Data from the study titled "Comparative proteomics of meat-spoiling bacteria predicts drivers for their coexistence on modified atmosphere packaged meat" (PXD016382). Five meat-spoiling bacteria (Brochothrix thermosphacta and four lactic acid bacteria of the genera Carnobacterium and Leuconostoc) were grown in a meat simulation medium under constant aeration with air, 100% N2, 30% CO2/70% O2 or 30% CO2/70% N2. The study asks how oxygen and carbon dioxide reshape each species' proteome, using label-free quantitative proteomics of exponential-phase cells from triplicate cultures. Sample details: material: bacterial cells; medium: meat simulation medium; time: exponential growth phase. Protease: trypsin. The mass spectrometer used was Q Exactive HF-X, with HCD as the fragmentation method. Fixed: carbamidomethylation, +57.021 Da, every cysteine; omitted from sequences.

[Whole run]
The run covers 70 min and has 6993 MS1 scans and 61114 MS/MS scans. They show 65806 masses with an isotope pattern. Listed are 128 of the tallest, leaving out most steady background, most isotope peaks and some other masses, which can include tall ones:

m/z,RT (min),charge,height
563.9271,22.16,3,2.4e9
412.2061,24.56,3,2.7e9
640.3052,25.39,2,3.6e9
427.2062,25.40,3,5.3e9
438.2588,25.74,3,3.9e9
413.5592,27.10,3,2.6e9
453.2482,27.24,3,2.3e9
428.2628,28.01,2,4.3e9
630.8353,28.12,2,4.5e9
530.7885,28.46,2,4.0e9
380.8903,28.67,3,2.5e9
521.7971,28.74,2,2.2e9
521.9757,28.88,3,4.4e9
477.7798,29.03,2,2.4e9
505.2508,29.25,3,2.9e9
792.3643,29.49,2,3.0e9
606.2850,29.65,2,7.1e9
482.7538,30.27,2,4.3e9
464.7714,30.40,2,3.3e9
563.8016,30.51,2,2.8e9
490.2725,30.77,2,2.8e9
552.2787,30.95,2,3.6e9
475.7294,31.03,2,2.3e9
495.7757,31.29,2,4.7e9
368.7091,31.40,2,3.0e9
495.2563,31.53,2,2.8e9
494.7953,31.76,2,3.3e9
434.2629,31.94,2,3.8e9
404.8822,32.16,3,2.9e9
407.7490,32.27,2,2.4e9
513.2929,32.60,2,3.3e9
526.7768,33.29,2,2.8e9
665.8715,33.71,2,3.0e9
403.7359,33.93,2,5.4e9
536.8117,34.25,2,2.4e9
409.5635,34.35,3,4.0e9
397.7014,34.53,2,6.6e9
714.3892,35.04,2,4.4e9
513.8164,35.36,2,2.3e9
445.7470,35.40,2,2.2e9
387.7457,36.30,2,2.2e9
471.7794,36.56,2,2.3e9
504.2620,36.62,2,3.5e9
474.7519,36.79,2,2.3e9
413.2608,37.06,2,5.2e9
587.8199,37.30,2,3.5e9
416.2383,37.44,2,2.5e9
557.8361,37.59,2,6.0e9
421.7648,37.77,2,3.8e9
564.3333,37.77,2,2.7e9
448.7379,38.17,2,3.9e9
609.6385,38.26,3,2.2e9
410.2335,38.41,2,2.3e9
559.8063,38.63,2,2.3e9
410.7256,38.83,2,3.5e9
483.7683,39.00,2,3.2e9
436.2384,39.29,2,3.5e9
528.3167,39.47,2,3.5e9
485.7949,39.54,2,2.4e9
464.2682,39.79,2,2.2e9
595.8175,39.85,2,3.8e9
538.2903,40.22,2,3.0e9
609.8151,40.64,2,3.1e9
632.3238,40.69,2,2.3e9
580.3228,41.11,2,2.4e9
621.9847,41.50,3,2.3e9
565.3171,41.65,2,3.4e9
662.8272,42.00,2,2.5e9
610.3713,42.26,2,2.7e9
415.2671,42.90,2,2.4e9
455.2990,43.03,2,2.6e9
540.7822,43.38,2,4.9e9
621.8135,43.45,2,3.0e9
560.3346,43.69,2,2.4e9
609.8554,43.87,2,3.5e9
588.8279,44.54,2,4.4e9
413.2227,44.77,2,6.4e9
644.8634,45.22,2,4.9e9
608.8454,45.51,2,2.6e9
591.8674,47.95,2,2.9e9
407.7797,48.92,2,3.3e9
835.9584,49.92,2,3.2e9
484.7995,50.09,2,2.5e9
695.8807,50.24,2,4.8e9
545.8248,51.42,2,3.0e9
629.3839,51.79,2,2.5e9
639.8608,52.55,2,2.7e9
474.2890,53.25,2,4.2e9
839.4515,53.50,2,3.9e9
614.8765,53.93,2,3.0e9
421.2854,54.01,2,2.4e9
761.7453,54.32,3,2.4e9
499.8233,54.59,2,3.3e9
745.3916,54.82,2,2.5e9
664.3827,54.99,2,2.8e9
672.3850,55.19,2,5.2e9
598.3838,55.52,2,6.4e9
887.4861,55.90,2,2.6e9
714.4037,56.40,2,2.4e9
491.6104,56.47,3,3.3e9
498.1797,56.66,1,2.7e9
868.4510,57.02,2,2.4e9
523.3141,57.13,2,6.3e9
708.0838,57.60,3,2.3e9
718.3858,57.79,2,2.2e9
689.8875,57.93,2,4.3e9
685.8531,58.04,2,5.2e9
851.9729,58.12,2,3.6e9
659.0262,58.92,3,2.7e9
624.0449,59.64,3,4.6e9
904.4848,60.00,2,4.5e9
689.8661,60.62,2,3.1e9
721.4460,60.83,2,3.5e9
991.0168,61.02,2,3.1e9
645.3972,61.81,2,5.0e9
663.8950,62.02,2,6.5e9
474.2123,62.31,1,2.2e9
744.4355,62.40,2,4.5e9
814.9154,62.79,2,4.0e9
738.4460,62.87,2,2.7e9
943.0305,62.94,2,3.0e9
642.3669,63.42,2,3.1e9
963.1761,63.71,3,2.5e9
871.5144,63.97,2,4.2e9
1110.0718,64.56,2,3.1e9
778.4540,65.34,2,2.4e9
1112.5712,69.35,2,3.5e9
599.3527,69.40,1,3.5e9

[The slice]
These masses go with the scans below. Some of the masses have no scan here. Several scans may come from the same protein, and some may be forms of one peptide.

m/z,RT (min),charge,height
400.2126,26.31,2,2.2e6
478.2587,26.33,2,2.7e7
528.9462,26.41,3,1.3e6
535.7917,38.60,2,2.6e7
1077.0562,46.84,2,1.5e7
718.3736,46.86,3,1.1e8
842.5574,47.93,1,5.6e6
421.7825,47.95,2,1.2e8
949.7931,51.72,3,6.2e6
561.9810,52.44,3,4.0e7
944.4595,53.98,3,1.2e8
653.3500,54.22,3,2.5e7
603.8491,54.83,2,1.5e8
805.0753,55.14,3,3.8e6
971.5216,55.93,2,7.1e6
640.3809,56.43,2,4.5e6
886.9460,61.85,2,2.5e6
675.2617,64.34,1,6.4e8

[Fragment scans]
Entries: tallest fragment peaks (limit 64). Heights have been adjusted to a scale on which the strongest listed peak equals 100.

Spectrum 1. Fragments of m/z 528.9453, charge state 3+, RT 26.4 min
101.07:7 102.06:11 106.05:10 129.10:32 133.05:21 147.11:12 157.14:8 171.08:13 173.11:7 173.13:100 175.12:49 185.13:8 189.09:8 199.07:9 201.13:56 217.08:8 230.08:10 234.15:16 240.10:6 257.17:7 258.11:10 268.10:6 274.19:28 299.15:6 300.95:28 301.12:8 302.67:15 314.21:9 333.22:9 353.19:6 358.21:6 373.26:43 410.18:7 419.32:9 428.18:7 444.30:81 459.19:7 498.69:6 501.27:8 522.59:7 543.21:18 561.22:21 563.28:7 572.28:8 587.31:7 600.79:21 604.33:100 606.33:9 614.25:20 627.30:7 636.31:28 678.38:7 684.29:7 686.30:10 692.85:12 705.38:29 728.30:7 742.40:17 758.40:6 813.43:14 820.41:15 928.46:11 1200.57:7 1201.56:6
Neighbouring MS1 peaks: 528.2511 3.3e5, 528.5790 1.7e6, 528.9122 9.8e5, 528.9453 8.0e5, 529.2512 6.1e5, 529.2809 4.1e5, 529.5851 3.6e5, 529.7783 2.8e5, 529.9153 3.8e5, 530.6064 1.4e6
Best candidate: TVIAGGGTDAGSQHVSK
ID confidence: 99%
Source protein: Peptidase M28 (CKN69_08215, A0A7Z8CZ77)
Interpreted peaks: y1 147.11, y2 234.15, y3 333.22, y7 742.40, y8 813.43, y9 928.46, y12++ 572.28, y13 1200.57, y13++ 600.79, y14++ 636.31, y15++ 692.85, b2 201.13, b3 314.21, y1-H2O 129.10, y12-H2O++ 563.28, y14-H2O++ 627.30, a2 173.13, imm(Q) 101.07

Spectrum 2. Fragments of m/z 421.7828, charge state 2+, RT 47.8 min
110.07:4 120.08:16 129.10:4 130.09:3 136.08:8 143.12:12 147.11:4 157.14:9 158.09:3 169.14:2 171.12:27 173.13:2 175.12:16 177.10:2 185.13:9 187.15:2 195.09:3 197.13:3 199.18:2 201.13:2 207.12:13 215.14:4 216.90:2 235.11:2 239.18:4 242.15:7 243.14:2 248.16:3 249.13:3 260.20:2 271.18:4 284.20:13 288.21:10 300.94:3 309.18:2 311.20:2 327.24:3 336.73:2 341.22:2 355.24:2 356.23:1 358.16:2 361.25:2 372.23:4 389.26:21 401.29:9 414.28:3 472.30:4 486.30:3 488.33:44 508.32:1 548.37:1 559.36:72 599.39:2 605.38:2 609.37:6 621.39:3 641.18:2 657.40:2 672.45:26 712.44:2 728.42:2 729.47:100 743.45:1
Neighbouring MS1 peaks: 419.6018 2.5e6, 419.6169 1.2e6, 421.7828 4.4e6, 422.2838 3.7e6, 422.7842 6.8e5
Best candidate: IGLAVTLR
ID confidence: 99%
Source protein: Peptidase M28 (CKN69_08215, A0A7Z8CZ77)
Interpreted peaks: y1 175.12, y2 288.21, y3 389.26, y4 488.33, y5 559.36, y6 672.45, y6++ 336.73, y7 729.47, b2 171.12, b3 284.20, b4 355.24, y1-NH3 158.09, y2-NH3 271.18, y3-NH3 372.23, y7-NH3 712.44, y7-H2O++ 356.23, a2 143.12, a4 327.24, int LA-CO 157.14, int VT-CO 173.13, int LA 185.13, int TL-CO 187.15, int TL-H2O 197.13, int VT 201.13, int TL 215.14, int GLA 242.15, int GLAV 341.22
Looks chimeric with: YGHLGEGFLLR, charge 3, m/z 421.23; its peaks: b3 358.16, y3 401.29, y4 548.37, y5 605.38

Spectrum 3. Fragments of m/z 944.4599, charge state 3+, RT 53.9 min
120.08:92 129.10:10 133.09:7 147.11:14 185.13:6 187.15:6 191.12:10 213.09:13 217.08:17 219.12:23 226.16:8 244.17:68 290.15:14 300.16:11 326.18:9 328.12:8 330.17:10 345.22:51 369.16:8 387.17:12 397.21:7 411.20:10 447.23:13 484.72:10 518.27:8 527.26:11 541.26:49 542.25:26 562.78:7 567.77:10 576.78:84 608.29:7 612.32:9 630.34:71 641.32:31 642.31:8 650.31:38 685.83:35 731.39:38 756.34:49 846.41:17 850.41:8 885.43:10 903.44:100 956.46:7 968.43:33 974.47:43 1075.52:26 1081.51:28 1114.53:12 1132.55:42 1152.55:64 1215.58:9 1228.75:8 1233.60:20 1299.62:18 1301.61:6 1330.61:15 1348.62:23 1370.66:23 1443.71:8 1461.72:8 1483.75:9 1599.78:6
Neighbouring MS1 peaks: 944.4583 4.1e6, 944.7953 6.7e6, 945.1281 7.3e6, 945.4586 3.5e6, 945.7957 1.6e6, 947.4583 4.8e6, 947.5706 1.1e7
Best candidate: TATHMVDPDIAFALDTGTAGDTPGMTPK
ID confidence: 99%
Source protein: a variant or close relative of Peptidase M28 (CKN69_08215, A0A7Z8CZ77)
Interpreted peaks: y1 147.11, y2 244.17, y3 345.22, y6 630.34, y7 731.39, y8 846.41, y9 903.44, y10 974.47, y11 1075.52, y12 1132.55, y13 1233.60, y14 1348.62, y15 1461.72, b4 411.20, b5 542.25, b6 641.32, b7 756.34, b9 968.43, b9++ 484.72, b10 1081.51, b10++ 541.26, b11 1152.55, b11++ 576.78, b12 1299.62, b12++ 650.31, b13 1370.66, b13++ 685.83, b14 1483.75, b16++ 850.41, y1-H2O 129.10, y2-H2O 226.16, y9-H2O 885.43, y10-H2O 956.46, y12-H2O 1114.53, y13-H2O 1215.58, y13-H2O++ 608.29, y14-H2O 1330.61, y15-H2O 1443.71, b11-H2O++ 567.77, int IA 185.13, int AF-CO 191.12, int DP 213.09, int DT 217.08, int AF 219.12, int AFA 290.15, int DIA 300.16, int PDI 326.18, int DPD 328.12, int LDT 330.17, int TPGM 387.17, int PDIA 397.21, int DIAF 447.23, imm(F) 120.08

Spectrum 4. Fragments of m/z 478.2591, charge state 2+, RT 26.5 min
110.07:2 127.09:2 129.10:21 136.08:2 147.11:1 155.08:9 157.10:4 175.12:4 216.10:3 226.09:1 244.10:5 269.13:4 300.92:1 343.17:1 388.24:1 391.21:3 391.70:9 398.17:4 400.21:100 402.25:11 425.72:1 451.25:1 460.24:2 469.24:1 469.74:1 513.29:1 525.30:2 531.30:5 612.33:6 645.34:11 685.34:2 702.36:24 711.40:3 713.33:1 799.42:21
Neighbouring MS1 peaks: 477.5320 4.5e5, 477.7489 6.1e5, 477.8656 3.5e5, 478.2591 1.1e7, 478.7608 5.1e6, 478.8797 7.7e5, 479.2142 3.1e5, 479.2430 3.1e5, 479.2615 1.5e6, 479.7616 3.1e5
Best candidate: GVPGNEGAVR
ID confidence: 99%
Source protein: Peptidase M28 (CKN69_08215, A0A7Z8CZ77)
Interpreted peaks: y1 175.12, y4 402.25, y5 531.30, y6 645.34, y7 702.36, y8 799.42, y8++ 400.21, b2 157.10, y5-H2O 513.29, y7-NH3 685.34, y8-H2O++ 391.21, y8-NH3++ 391.70, a2 129.10, int PG-CO 127.09, int PG 155.08, int NE-CO 216.10, int NE-H2O 226.09, int NE 244.10, int PGN 269.13, int PGNE 398.17

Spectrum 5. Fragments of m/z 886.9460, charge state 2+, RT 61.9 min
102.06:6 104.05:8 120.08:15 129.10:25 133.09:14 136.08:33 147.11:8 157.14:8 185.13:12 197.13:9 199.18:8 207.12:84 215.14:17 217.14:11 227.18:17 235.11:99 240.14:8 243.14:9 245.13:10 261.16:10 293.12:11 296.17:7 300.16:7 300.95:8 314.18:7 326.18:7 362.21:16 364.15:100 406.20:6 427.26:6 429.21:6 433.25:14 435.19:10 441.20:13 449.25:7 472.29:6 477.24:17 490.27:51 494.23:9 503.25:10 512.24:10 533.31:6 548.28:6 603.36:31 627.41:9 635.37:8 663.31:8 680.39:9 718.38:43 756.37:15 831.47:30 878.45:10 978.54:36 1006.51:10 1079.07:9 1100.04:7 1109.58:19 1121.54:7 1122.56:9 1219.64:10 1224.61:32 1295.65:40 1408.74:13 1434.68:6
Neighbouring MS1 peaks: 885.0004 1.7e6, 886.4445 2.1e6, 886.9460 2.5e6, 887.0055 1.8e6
Best candidate: AYEIADMFIDIGATNK picked at isotope +1
ID confidence: 99%
Source protein: Peptidase M28 (CKN69_08215, A0A7Z8CZ77)
Interpreted peaks: y1 147.11, y2 261.16, y3 362.21, y4 433.25, y5 490.27, y6 603.36, y7 718.38, y8 831.47, y9 978.54, y10 1109.58, y11 1224.61, y12 1295.65, y13 1408.74, b2 235.11, b3 364.15, b4 477.24, b5 548.28, b6 663.31, y1-H2O 129.10, a2 207.12, a4 449.25, int IA-CO 157.14, int IA 185.13, int EI-CO 215.14, int EI 243.14, int YE 293.12, int EIA-H2O 296.17, int EIA 314.18, int YEI 406.20, int EIAD 429.21, imm(E) 102.06, imm(M) 104.05, imm(F) 120.08, imm(Y) 136.08

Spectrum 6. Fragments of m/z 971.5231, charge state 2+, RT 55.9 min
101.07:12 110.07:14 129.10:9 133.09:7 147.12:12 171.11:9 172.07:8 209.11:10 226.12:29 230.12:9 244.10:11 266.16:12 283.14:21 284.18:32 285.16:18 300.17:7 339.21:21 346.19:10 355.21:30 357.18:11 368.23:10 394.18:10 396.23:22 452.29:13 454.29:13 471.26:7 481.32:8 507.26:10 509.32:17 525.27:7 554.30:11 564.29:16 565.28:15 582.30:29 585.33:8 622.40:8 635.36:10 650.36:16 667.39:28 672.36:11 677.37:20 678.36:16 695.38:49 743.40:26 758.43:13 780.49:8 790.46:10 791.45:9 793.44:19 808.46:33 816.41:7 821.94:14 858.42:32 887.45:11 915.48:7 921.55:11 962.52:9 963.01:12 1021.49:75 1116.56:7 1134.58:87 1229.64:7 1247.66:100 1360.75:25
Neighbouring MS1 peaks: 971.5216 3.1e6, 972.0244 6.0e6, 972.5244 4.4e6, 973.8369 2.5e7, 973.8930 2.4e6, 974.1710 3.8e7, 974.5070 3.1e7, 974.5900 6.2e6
Best candidate: LGEGPQIIIYDASMVAHK
ID confidence: 99%
Source protein: Peptidase M28 (CKN69_08215, A0A7Z8CZ77)
Interpreted peaks: y1 147.12, y2 284.18, y3 355.21, y4 454.29, y5 585.33, y6 672.36, y7 743.40, y8 858.42, y9 1021.49, y10 1134.58, y11 1247.66, y12 1360.75, y14++ 793.44, y15++ 821.94, b2 171.11, b4 357.18, b6 582.30, b7 695.38, b8 808.46, b9 921.55, y1-H2O 129.10, y2-H2O 266.16, y10-H2O 1116.56, y11-H2O 1229.64, b6-H2O 564.29, b6-NH3 565.28, b7-H2O 677.37, b7-NH3 678.36, b8-H2O 790.46, a6 554.30, a7 667.39, parent-H2O++ 962.52, parent-NH3++ 963.01, int AH 209.11, int PQ 226.12, int GEG 244.10, int GPQ 283.14, int PQI 339.21, int GPQI 396.23, int PQII 452.29, imm(Q) 101.07, imm(H) 110.07

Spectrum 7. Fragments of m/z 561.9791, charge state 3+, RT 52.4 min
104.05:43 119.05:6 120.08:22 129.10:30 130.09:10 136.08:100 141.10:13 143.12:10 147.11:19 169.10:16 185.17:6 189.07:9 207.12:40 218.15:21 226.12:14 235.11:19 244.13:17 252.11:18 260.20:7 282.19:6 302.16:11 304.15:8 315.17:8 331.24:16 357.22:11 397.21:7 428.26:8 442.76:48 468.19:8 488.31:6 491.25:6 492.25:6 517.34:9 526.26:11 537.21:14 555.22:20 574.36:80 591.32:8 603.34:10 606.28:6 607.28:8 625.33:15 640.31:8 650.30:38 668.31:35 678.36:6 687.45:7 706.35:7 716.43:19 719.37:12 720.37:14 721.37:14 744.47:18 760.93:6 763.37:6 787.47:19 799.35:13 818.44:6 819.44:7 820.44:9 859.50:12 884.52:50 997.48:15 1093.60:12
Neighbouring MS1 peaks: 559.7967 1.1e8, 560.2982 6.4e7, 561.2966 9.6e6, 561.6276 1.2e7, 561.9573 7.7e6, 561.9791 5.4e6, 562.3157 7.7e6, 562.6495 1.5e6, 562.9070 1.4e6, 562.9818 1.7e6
Best candidate: YADKISFDGLGSVIAK
ID confidence: 99%
Source protein: Peptidase M28 (CKN69_08215, A0A7Z8CZ77)
Interpreted peaks: y1 147.11, y2 218.15, y3 331.24, y5 517.34, y6 574.36, y7 687.45, y8 744.47, y9 859.50, y11 1093.60, y15++ 760.93, b2 235.11, b5 591.32, b6 678.36, b9 997.48, y1-H2O 129.10, y1-NH3 130.09, a2 207.12, int GSV-H2O 226.12, int GSV 244.13, int ADK 315.17, int DKI 357.22, int ADKI 428.26, imm(F) 120.08, imm(Y) 136.08
Looks chimeric with: NHSESLMPAIDEVIK, charge 3, m/z 561.63; its peaks: b2 252.11, y2 260.20, b4 468.19, y4 488.31, b5 555.22, y5 603.34, b6 668.31, y6 716.43, y7 787.47, b7 799.35, y8 884.52

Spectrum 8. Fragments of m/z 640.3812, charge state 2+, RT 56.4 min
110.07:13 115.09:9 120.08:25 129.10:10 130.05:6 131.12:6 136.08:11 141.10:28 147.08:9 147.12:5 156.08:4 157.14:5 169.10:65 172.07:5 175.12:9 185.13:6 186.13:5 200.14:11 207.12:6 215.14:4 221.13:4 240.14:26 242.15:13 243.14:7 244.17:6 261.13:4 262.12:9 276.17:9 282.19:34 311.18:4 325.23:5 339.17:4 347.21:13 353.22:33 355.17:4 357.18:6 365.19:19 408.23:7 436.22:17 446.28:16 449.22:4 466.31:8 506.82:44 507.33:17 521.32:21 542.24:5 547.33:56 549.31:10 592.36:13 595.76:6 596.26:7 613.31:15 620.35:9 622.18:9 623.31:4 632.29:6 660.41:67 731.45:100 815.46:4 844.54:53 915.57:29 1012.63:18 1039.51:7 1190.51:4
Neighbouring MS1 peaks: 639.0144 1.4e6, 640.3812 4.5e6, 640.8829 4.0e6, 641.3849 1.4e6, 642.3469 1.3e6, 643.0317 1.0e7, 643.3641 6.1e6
Best candidate: N[Ammonia-loss]GIPALAITVATR
ID confidence: 55%
Source protein: Peptidase M28 (CKN69_08215, A0A7Z8CZ77), if the peptide is right
Interpreted peaks: y1 175.12, y2 276.17, y3 347.21, y4 446.28, y5 547.33, y6 660.41, y7 731.45, y8 844.54, y9 915.57, y10 1012.63, y10++ 506.82, b4 365.19, b5 436.22, b6 549.31, b7 620.35, a3 240.14, a5 408.23, a6 521.32, a7 592.36, int PA-CO 141.10, int AL-CO 157.14, int PA 169.10, int AL 185.13, int IT 215.14, int IPA 282.19, int PALA 353.22, int PALAI 466.31

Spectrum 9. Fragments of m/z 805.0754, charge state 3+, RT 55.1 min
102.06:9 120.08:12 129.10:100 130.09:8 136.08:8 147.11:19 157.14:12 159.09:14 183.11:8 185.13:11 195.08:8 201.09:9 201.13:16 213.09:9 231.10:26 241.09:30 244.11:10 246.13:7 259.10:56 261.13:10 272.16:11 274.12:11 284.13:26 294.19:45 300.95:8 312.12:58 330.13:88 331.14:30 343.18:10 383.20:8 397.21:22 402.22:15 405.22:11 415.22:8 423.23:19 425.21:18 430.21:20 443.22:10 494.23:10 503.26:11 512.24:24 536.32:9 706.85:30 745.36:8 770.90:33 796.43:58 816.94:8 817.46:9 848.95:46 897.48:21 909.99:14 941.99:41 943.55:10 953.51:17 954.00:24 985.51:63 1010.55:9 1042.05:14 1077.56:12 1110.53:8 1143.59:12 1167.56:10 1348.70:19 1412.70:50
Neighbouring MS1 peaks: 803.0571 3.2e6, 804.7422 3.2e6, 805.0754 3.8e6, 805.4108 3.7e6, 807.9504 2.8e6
Best candidate: EEALSWGVKPGDM[Oxidation]VTPYIEFK picked at isotope +1
ID confidence: 95%
Source protein: Peptidase M28 (CKN69_08215, A0A7Z8CZ77)
Interpreted peaks: y1 147.11, y2 294.19, y3 423.23, y4 536.32, y6 796.43, y7 897.48, y9 1143.59, y12 1412.70, y12++ 706.85, y13++ 770.90, y15++ 848.95, y16++ 941.99, y17++ 985.51, y18++ 1042.05, y19++ 1077.56, b2 259.10, b3 330.13, b4 443.22, y1-H2O 129.10, y1-NH3 130.09, y3-H2O 405.22, y12-CH4SO 1348.70, y16-CH4SO++ 909.99, y17-CH4SO++ 953.51, b2-H2O 241.09, b3-H2O 312.12, b4-H2O 425.21, b5-H2O 512.24, a1 102.06, a2 231.10, a4 415.22, int AL-CO 157.14, int LS-H2O 183.11, int AL 185.13, int EA 201.09, int LS 201.13, int WG 244.11, int SW-CO 246.13, int PY 261.13, int ALS 272.16, int SW 274.12, int SWG 331.14, int SWGV 430.21, int PYIE 503.26, imm(F) 120.08, imm(Y) 136.08, imm(W) 159.09, y17-CH4SO++ isotope 954.00

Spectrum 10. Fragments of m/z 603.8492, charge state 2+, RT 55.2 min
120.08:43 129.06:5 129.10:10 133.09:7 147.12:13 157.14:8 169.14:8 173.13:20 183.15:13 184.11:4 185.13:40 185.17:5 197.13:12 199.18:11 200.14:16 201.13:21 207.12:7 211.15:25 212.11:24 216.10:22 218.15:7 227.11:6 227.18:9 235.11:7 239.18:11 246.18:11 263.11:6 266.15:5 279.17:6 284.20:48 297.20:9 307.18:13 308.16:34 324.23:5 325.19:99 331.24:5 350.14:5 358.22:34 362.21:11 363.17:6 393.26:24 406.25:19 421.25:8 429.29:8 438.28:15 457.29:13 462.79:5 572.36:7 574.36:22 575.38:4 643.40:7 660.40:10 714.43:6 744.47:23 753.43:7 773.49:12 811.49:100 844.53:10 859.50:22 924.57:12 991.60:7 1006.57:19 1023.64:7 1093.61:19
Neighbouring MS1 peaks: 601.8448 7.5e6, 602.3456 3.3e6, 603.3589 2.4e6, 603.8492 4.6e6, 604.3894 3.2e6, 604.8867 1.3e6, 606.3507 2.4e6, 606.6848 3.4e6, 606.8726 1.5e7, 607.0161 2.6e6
Relative to scan 7, this peptide measures about 477.23 Da lighter. The peaks in common include scan 7's y1, y2, y3, y6, y8, y9 and y11. Moved by the same mass: scan 7's b6 to 201.13 (b2 here).
Best candidate: ISFDGLGSVIAK
ID confidence: 99%
Source protein: Peptidase M28 (CKN69_08215, A0A7Z8CZ77)
Interpreted peaks: y1 147.12, y2 218.15, y3 331.24, y6 574.36, y8 744.47, y9 859.50, y10 1006.57, y11 1093.61, b2 201.13, y1-H2O 129.10, y2-H2O 200.14, y6-NH3++ 279.17, y9-H2O++ 421.25, a2 173.13, int VIA 284.20, int SFD 350.14, imm(F) 120.08

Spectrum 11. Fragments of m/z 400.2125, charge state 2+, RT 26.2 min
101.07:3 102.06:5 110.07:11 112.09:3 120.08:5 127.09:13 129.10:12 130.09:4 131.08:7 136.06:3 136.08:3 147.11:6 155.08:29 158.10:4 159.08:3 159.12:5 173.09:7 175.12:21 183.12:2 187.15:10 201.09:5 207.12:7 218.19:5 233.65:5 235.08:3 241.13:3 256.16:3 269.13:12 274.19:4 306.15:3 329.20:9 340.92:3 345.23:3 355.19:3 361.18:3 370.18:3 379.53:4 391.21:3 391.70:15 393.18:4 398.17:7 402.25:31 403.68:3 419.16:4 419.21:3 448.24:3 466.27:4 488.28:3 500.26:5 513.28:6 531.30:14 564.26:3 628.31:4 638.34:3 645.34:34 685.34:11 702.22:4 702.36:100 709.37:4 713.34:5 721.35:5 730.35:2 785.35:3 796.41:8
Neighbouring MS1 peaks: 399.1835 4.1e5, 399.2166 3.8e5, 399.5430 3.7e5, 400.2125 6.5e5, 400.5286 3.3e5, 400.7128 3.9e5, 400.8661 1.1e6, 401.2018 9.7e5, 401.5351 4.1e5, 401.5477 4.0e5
Relative to scan 4, the neutral mass is about 156.09 Da lighter. The two peak together, so the shorter may have broken off the longer in the ion source. Shared peaks include that scan's y1, y4, y5, y6 and y7.
Best candidate: PGNEGAVR
ID confidence: 99%
Source protein: Peptidase M28 (CKN69_08215, A0A7Z8CZ77)
Interpreted peaks: y1 175.12, y2 274.19, y3 345.23, y4 402.25, y5 531.30, y6 645.34, y7 702.36, b2 155.08, b3 269.13, b4 398.17, y1-NH3 158.10, y5-H2O 513.28, y6-NH3 628.31, y7-NH3 685.34, a2 127.09, a3 241.13, a4 370.18, parent-H2O++ 391.21, parent-NH3++ 391.70, imm(E) 102.06, imm(R-NH3) 112.09

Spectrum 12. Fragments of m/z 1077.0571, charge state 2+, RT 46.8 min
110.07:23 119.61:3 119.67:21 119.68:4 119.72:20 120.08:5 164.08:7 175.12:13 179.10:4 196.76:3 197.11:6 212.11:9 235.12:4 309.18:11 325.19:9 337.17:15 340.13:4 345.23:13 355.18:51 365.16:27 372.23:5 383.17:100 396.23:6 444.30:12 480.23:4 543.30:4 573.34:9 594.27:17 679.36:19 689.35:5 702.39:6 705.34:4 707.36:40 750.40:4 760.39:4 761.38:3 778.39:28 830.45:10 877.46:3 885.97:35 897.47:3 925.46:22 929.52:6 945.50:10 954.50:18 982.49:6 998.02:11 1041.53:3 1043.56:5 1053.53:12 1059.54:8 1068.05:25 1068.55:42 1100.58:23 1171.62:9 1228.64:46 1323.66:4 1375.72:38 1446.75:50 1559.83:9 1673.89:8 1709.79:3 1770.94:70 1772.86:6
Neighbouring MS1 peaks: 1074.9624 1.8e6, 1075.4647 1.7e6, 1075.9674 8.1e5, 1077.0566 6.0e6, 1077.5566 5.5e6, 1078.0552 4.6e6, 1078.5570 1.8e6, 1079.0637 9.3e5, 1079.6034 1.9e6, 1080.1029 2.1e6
Best candidate: ASSHPNIAFGAGNVQEEVGLR
ID confidence: 99%
Source protein: Peptidase M28 (CKN69_08215, A0A7Z8CZ77)
Interpreted peaks: y1 175.12, y3 345.23, y4 444.30, y5 573.34, y6 702.39, y7 830.45, y8 929.52, y9 1043.56, y10 1100.58, y11 1171.62, y12 1228.64, y13 1375.72, y14 1446.75, y15 1559.83, y16 1673.89, y17 1770.94, y17++ 885.97, y18++ 954.50, y19++ 998.02, y20++ 1041.53, b4 383.17, b5 480.23, b6 594.27, b7 707.36, b8 778.39, b9 925.46, b10 982.49, b11 1053.53, b14 1323.66, y17-NH3++ 877.46, y18-H2O++ 945.50, b4-H2O 365.16, b7-H2O 689.35, a4 355.18, a7 679.36, a8 750.40, a9 897.47, parent-H2O++ 1068.05, parent-NH3++ 1068.55, int PN 212.11, int HP 235.12, int PNI 325.19, int PNIA 396.23, int PNIAF 543.30, imm(H) 110.07, imm(F) 120.08

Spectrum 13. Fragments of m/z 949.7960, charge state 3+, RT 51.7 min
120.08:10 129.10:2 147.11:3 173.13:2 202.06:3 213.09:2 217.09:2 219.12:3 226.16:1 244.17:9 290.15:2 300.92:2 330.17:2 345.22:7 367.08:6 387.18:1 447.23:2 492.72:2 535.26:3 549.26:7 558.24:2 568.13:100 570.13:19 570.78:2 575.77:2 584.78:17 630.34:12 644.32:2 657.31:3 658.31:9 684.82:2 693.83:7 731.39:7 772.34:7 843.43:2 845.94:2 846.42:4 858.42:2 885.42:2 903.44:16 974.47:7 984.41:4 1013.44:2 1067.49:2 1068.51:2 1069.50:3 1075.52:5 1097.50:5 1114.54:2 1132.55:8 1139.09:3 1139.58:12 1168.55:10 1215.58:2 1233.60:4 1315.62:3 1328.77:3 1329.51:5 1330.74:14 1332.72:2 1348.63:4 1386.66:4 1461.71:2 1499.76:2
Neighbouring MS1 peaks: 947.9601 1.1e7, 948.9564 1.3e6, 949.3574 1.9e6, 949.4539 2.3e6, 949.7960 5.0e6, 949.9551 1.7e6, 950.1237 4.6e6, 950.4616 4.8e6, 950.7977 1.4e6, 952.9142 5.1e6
Compared with scan 3, this peptide measures about 16.01 Da heavier. Recurring here: scan 3's y8, y9, y10, y11, y12, y13, y14 and y15. Moved by the same mass, divided by the ion's charge: scan 3's b6 to 657.31, b7 to 772.34, b9 to 984.41, b9++ to 492.72, b10 to 1097.50.
Best candidate: TATHM[Oxidation]VDPDIAFALDTGTAGDTPGMTPK
ID confidence: 99%
Source protein: a variant or close relative of Peptidase M28 (CKN69_08215, A0A7Z8CZ77)
Interpreted peaks: y1 147.11, y2 244.17, y3 345.22, y6 630.34, y7 731.39, y8 846.42, y9 903.44, y10 974.47, y11 1075.52, y12 1132.55, y13 1233.60, y14 1348.63, y15 1461.71, b5 558.24, b6 657.31, b7 772.34, b9 984.41, b9++ 492.72, b10 1097.50, b10++ 549.26, b11 1168.55, b11++ 584.78, b12 1315.62, b12++ 658.31, b13 1386.66, b13++ 693.83, b16++ 858.42, y1-H2O 129.10, y2-H2O 226.16, y9-H2O 885.42, y12-H2O 1114.54, y13-H2O 1215.58, b11-H2O++ 575.77, b13-H2O++ 684.82, int DP 213.09, int DT 217.09, int AF 219.12, int AFA 290.15, int LDT 330.17, int TPGM 387.18, int DIAF 447.23, imm(F) 120.08

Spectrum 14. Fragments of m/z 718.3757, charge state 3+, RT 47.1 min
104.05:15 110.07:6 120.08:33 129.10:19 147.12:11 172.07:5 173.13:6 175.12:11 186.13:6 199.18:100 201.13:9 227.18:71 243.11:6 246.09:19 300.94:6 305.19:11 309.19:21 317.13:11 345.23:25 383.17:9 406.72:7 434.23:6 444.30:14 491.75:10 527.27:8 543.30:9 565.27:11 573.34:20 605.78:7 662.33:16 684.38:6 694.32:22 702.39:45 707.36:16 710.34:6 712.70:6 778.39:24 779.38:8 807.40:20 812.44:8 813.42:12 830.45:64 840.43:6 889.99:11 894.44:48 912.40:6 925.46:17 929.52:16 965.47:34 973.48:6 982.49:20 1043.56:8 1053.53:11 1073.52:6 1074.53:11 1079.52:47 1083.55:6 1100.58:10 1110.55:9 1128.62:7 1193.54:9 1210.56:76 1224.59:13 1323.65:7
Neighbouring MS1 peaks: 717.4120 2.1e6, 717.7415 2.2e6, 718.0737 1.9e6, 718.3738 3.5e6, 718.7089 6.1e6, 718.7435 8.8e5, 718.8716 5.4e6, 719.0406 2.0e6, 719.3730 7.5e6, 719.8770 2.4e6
The same neutral mass as scan 12, at another charge and at about the same time. Recurring here: scan 12's y3, y4, y5, y6, y7, y8, y9 and y10.
Best candidate: ASSHPNIAFGAGNVQEEVGLR
ID confidence: 99%
Source protein: Peptidase M28 (CKN69_08215, A0A7Z8CZ77)
Interpreted peaks: y1 175.12, y3 345.23, y4 444.30, y5 573.34, y6 702.39, y7 830.45, y8 929.52, y9 1043.56, y10 1100.58, b4 383.17, b7 707.36, b8 778.39, b9 925.46, b10 982.49, b10++ 491.75, b11 1053.53, b11++ 527.27, b12 1110.55, b13 1224.59, b14 1323.65, b14++ 662.33, y6-H2O 684.38, y7-H2O 812.44, y7-NH3 813.42, y7-H2O++ 406.72, y10-NH3 1083.55, b10-NH3 965.47, parent-NH3+++ 712.70, int AGN 243.11, imm(H) 110.07, imm(F) 120.08
Looks chimeric with: LIMNASIEMEGTK, charge 2, m/z 718.87; its peaks: y1 147.12, b2 227.18, y3 305.19, y4 434.23, b5 543.30, y5 565.27, y6 694.32, y7 807.40, y8 894.44, y10 1079.52, y11 1210.56

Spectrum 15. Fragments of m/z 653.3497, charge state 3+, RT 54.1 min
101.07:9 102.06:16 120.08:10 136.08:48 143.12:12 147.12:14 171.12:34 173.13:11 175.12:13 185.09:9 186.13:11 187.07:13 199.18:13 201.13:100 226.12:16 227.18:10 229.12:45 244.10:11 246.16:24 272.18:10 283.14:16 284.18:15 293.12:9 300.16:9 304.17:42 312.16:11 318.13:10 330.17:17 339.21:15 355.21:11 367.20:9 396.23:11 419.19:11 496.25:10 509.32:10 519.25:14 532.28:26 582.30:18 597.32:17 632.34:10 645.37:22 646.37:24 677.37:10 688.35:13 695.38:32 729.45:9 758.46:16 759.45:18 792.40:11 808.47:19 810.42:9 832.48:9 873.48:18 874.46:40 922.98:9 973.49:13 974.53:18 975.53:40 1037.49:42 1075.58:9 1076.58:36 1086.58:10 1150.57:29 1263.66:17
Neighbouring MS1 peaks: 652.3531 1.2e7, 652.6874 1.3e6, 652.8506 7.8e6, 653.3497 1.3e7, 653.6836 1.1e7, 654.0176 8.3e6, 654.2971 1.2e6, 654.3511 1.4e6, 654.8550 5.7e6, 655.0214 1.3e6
Compared with scan 6, the neutral mass is about 16.00 Da heavier. The peaks in common include scan 6's b2, b6, b7, b8, y1, y2 and y3. Shifted by that mass: that scan's y6 to 688.35, y9 to 1037.49, y10 to 1150.57, y11 to 1263.66.
Best candidate: LGEGPQIIIYDASM[Oxidation]VAHK
ID confidence: 99%
Source protein: Peptidase M28 (CKN69_08215, A0A7Z8CZ77)
Interpreted peaks: y1 147.12, y2 284.18, y3 355.21, y6 688.35, y9 1037.49, y9++ 519.25, y10 1150.57, y11 1263.66, y11++ 632.34, y17++ 922.98, b2 171.12, b3 300.16, b6 582.30, b7 695.38, b8 808.47, y8-CH4SO 810.42, y9-CH4SO 973.49, y10-CH4SO 1086.58, b7-H2O 677.37, a2 143.12, int GEG 244.10, int GPQ 283.14, int PQI 339.21, imm(Q) 101.07, imm(E) 102.06, imm(Y) 136.08

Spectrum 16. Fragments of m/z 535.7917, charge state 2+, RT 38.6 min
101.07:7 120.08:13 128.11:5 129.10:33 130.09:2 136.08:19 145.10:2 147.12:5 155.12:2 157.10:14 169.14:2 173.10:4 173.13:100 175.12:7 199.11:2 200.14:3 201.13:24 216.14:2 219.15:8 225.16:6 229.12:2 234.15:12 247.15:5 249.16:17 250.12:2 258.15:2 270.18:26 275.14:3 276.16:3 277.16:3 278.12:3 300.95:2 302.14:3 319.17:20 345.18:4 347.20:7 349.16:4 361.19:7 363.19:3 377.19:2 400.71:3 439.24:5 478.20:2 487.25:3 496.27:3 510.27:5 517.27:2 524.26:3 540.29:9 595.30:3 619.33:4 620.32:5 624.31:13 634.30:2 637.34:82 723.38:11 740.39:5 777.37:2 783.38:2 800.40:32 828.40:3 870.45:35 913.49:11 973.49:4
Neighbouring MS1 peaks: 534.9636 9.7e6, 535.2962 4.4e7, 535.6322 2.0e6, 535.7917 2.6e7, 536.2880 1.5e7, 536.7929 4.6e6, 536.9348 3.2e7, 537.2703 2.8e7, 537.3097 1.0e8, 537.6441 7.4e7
Best candidate: TVFVNYAEK
ID confidence: 90%
Source protein: Peptidase M28 (CKN69_08215, A0A7Z8CZ77)
Interpreted peaks: y1 147.12, y2 276.16, y3 347.20, y4 510.27, y5 624.31, y6 723.38, y7 870.45, b2 201.13, y1-H2O 129.10, y1-NH3 130.09, y2-H2O 258.15, a2 173.13, int NYA 349.16, int FVN 361.19, int VNY 377.19, int NYAE 478.20, int FVNY 524.26, imm(F) 120.08, imm(Y) 136.08

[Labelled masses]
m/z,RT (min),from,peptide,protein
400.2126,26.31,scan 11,PGNEGAVR,Peptidase M28 (A0A7Z8CZ77)
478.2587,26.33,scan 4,GVPGNEGAVR,Peptidase M28 (A0A7Z8CZ77)
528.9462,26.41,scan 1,TVIAGGGTDAGSQHVSK,Peptidase M28 (A0A7Z8CZ77)
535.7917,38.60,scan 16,TVFVNYAEK,Peptidase M28 (A0A7Z8CZ77)
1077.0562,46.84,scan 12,ASSHPNIAFGAGNVQEEVGLR,Peptidase M28 (A0A7Z8CZ77)
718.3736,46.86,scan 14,ASSHPNIAFGAGNVQEEVGLR,Peptidase M28 (A0A7Z8CZ77)
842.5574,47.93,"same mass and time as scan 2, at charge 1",IGLAVTLR,Peptidase M28 (A0A7Z8CZ77)
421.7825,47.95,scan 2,IGLAVTLR,Peptidase M28 (A0A7Z8CZ77)
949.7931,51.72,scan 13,TATHM[Oxidation]VDPDIAFALDTGTAGDTPGMTPK,a variant or close relative of Peptidase M28 (A0A7Z8CZ77)
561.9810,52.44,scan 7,YADKISFDGLGSVIAK,Peptidase M28 (A0A7Z8CZ77)
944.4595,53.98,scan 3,TATHMVDPDIAFALDTGTAGDTPGMTPK,a variant or close relative of Peptidase M28 (A0A7Z8CZ77)
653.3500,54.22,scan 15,LGEGPQIIIYDASM[Oxidation]VAHK,Peptidase M28 (A0A7Z8CZ77)
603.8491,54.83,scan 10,ISFDGLGSVIAK,Peptidase M28 (A0A7Z8CZ77)
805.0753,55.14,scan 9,EEALSWGVKPGDM[Oxidation]VTPYIEFK picked at isotope +1,Peptidase M28 (A0A7Z8CZ77)
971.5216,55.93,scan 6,LGEGPQIIIYDASMVAHK,Peptidase M28 (A0A7Z8CZ77)
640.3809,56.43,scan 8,N[Ammonia-loss]GIPALAITVATR (uncertain),"Peptidase M28 (A0A7Z8CZ77), if the peptide is right"
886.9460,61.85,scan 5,AYEIADMFIDIGATNK picked at isotope +1,Peptidase M28 (A0A7Z8CZ77)
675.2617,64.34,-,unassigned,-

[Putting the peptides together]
- Scans 1, 2, 3, 4, 5, 6, 7, 9, 10, 11, 12, 13, 14, 15 and 16: 12 peptides of Peptidase M28 (CKN69_08215, A0A7Z8CZ77) or of its close relatives. Scan 8 may belong here too.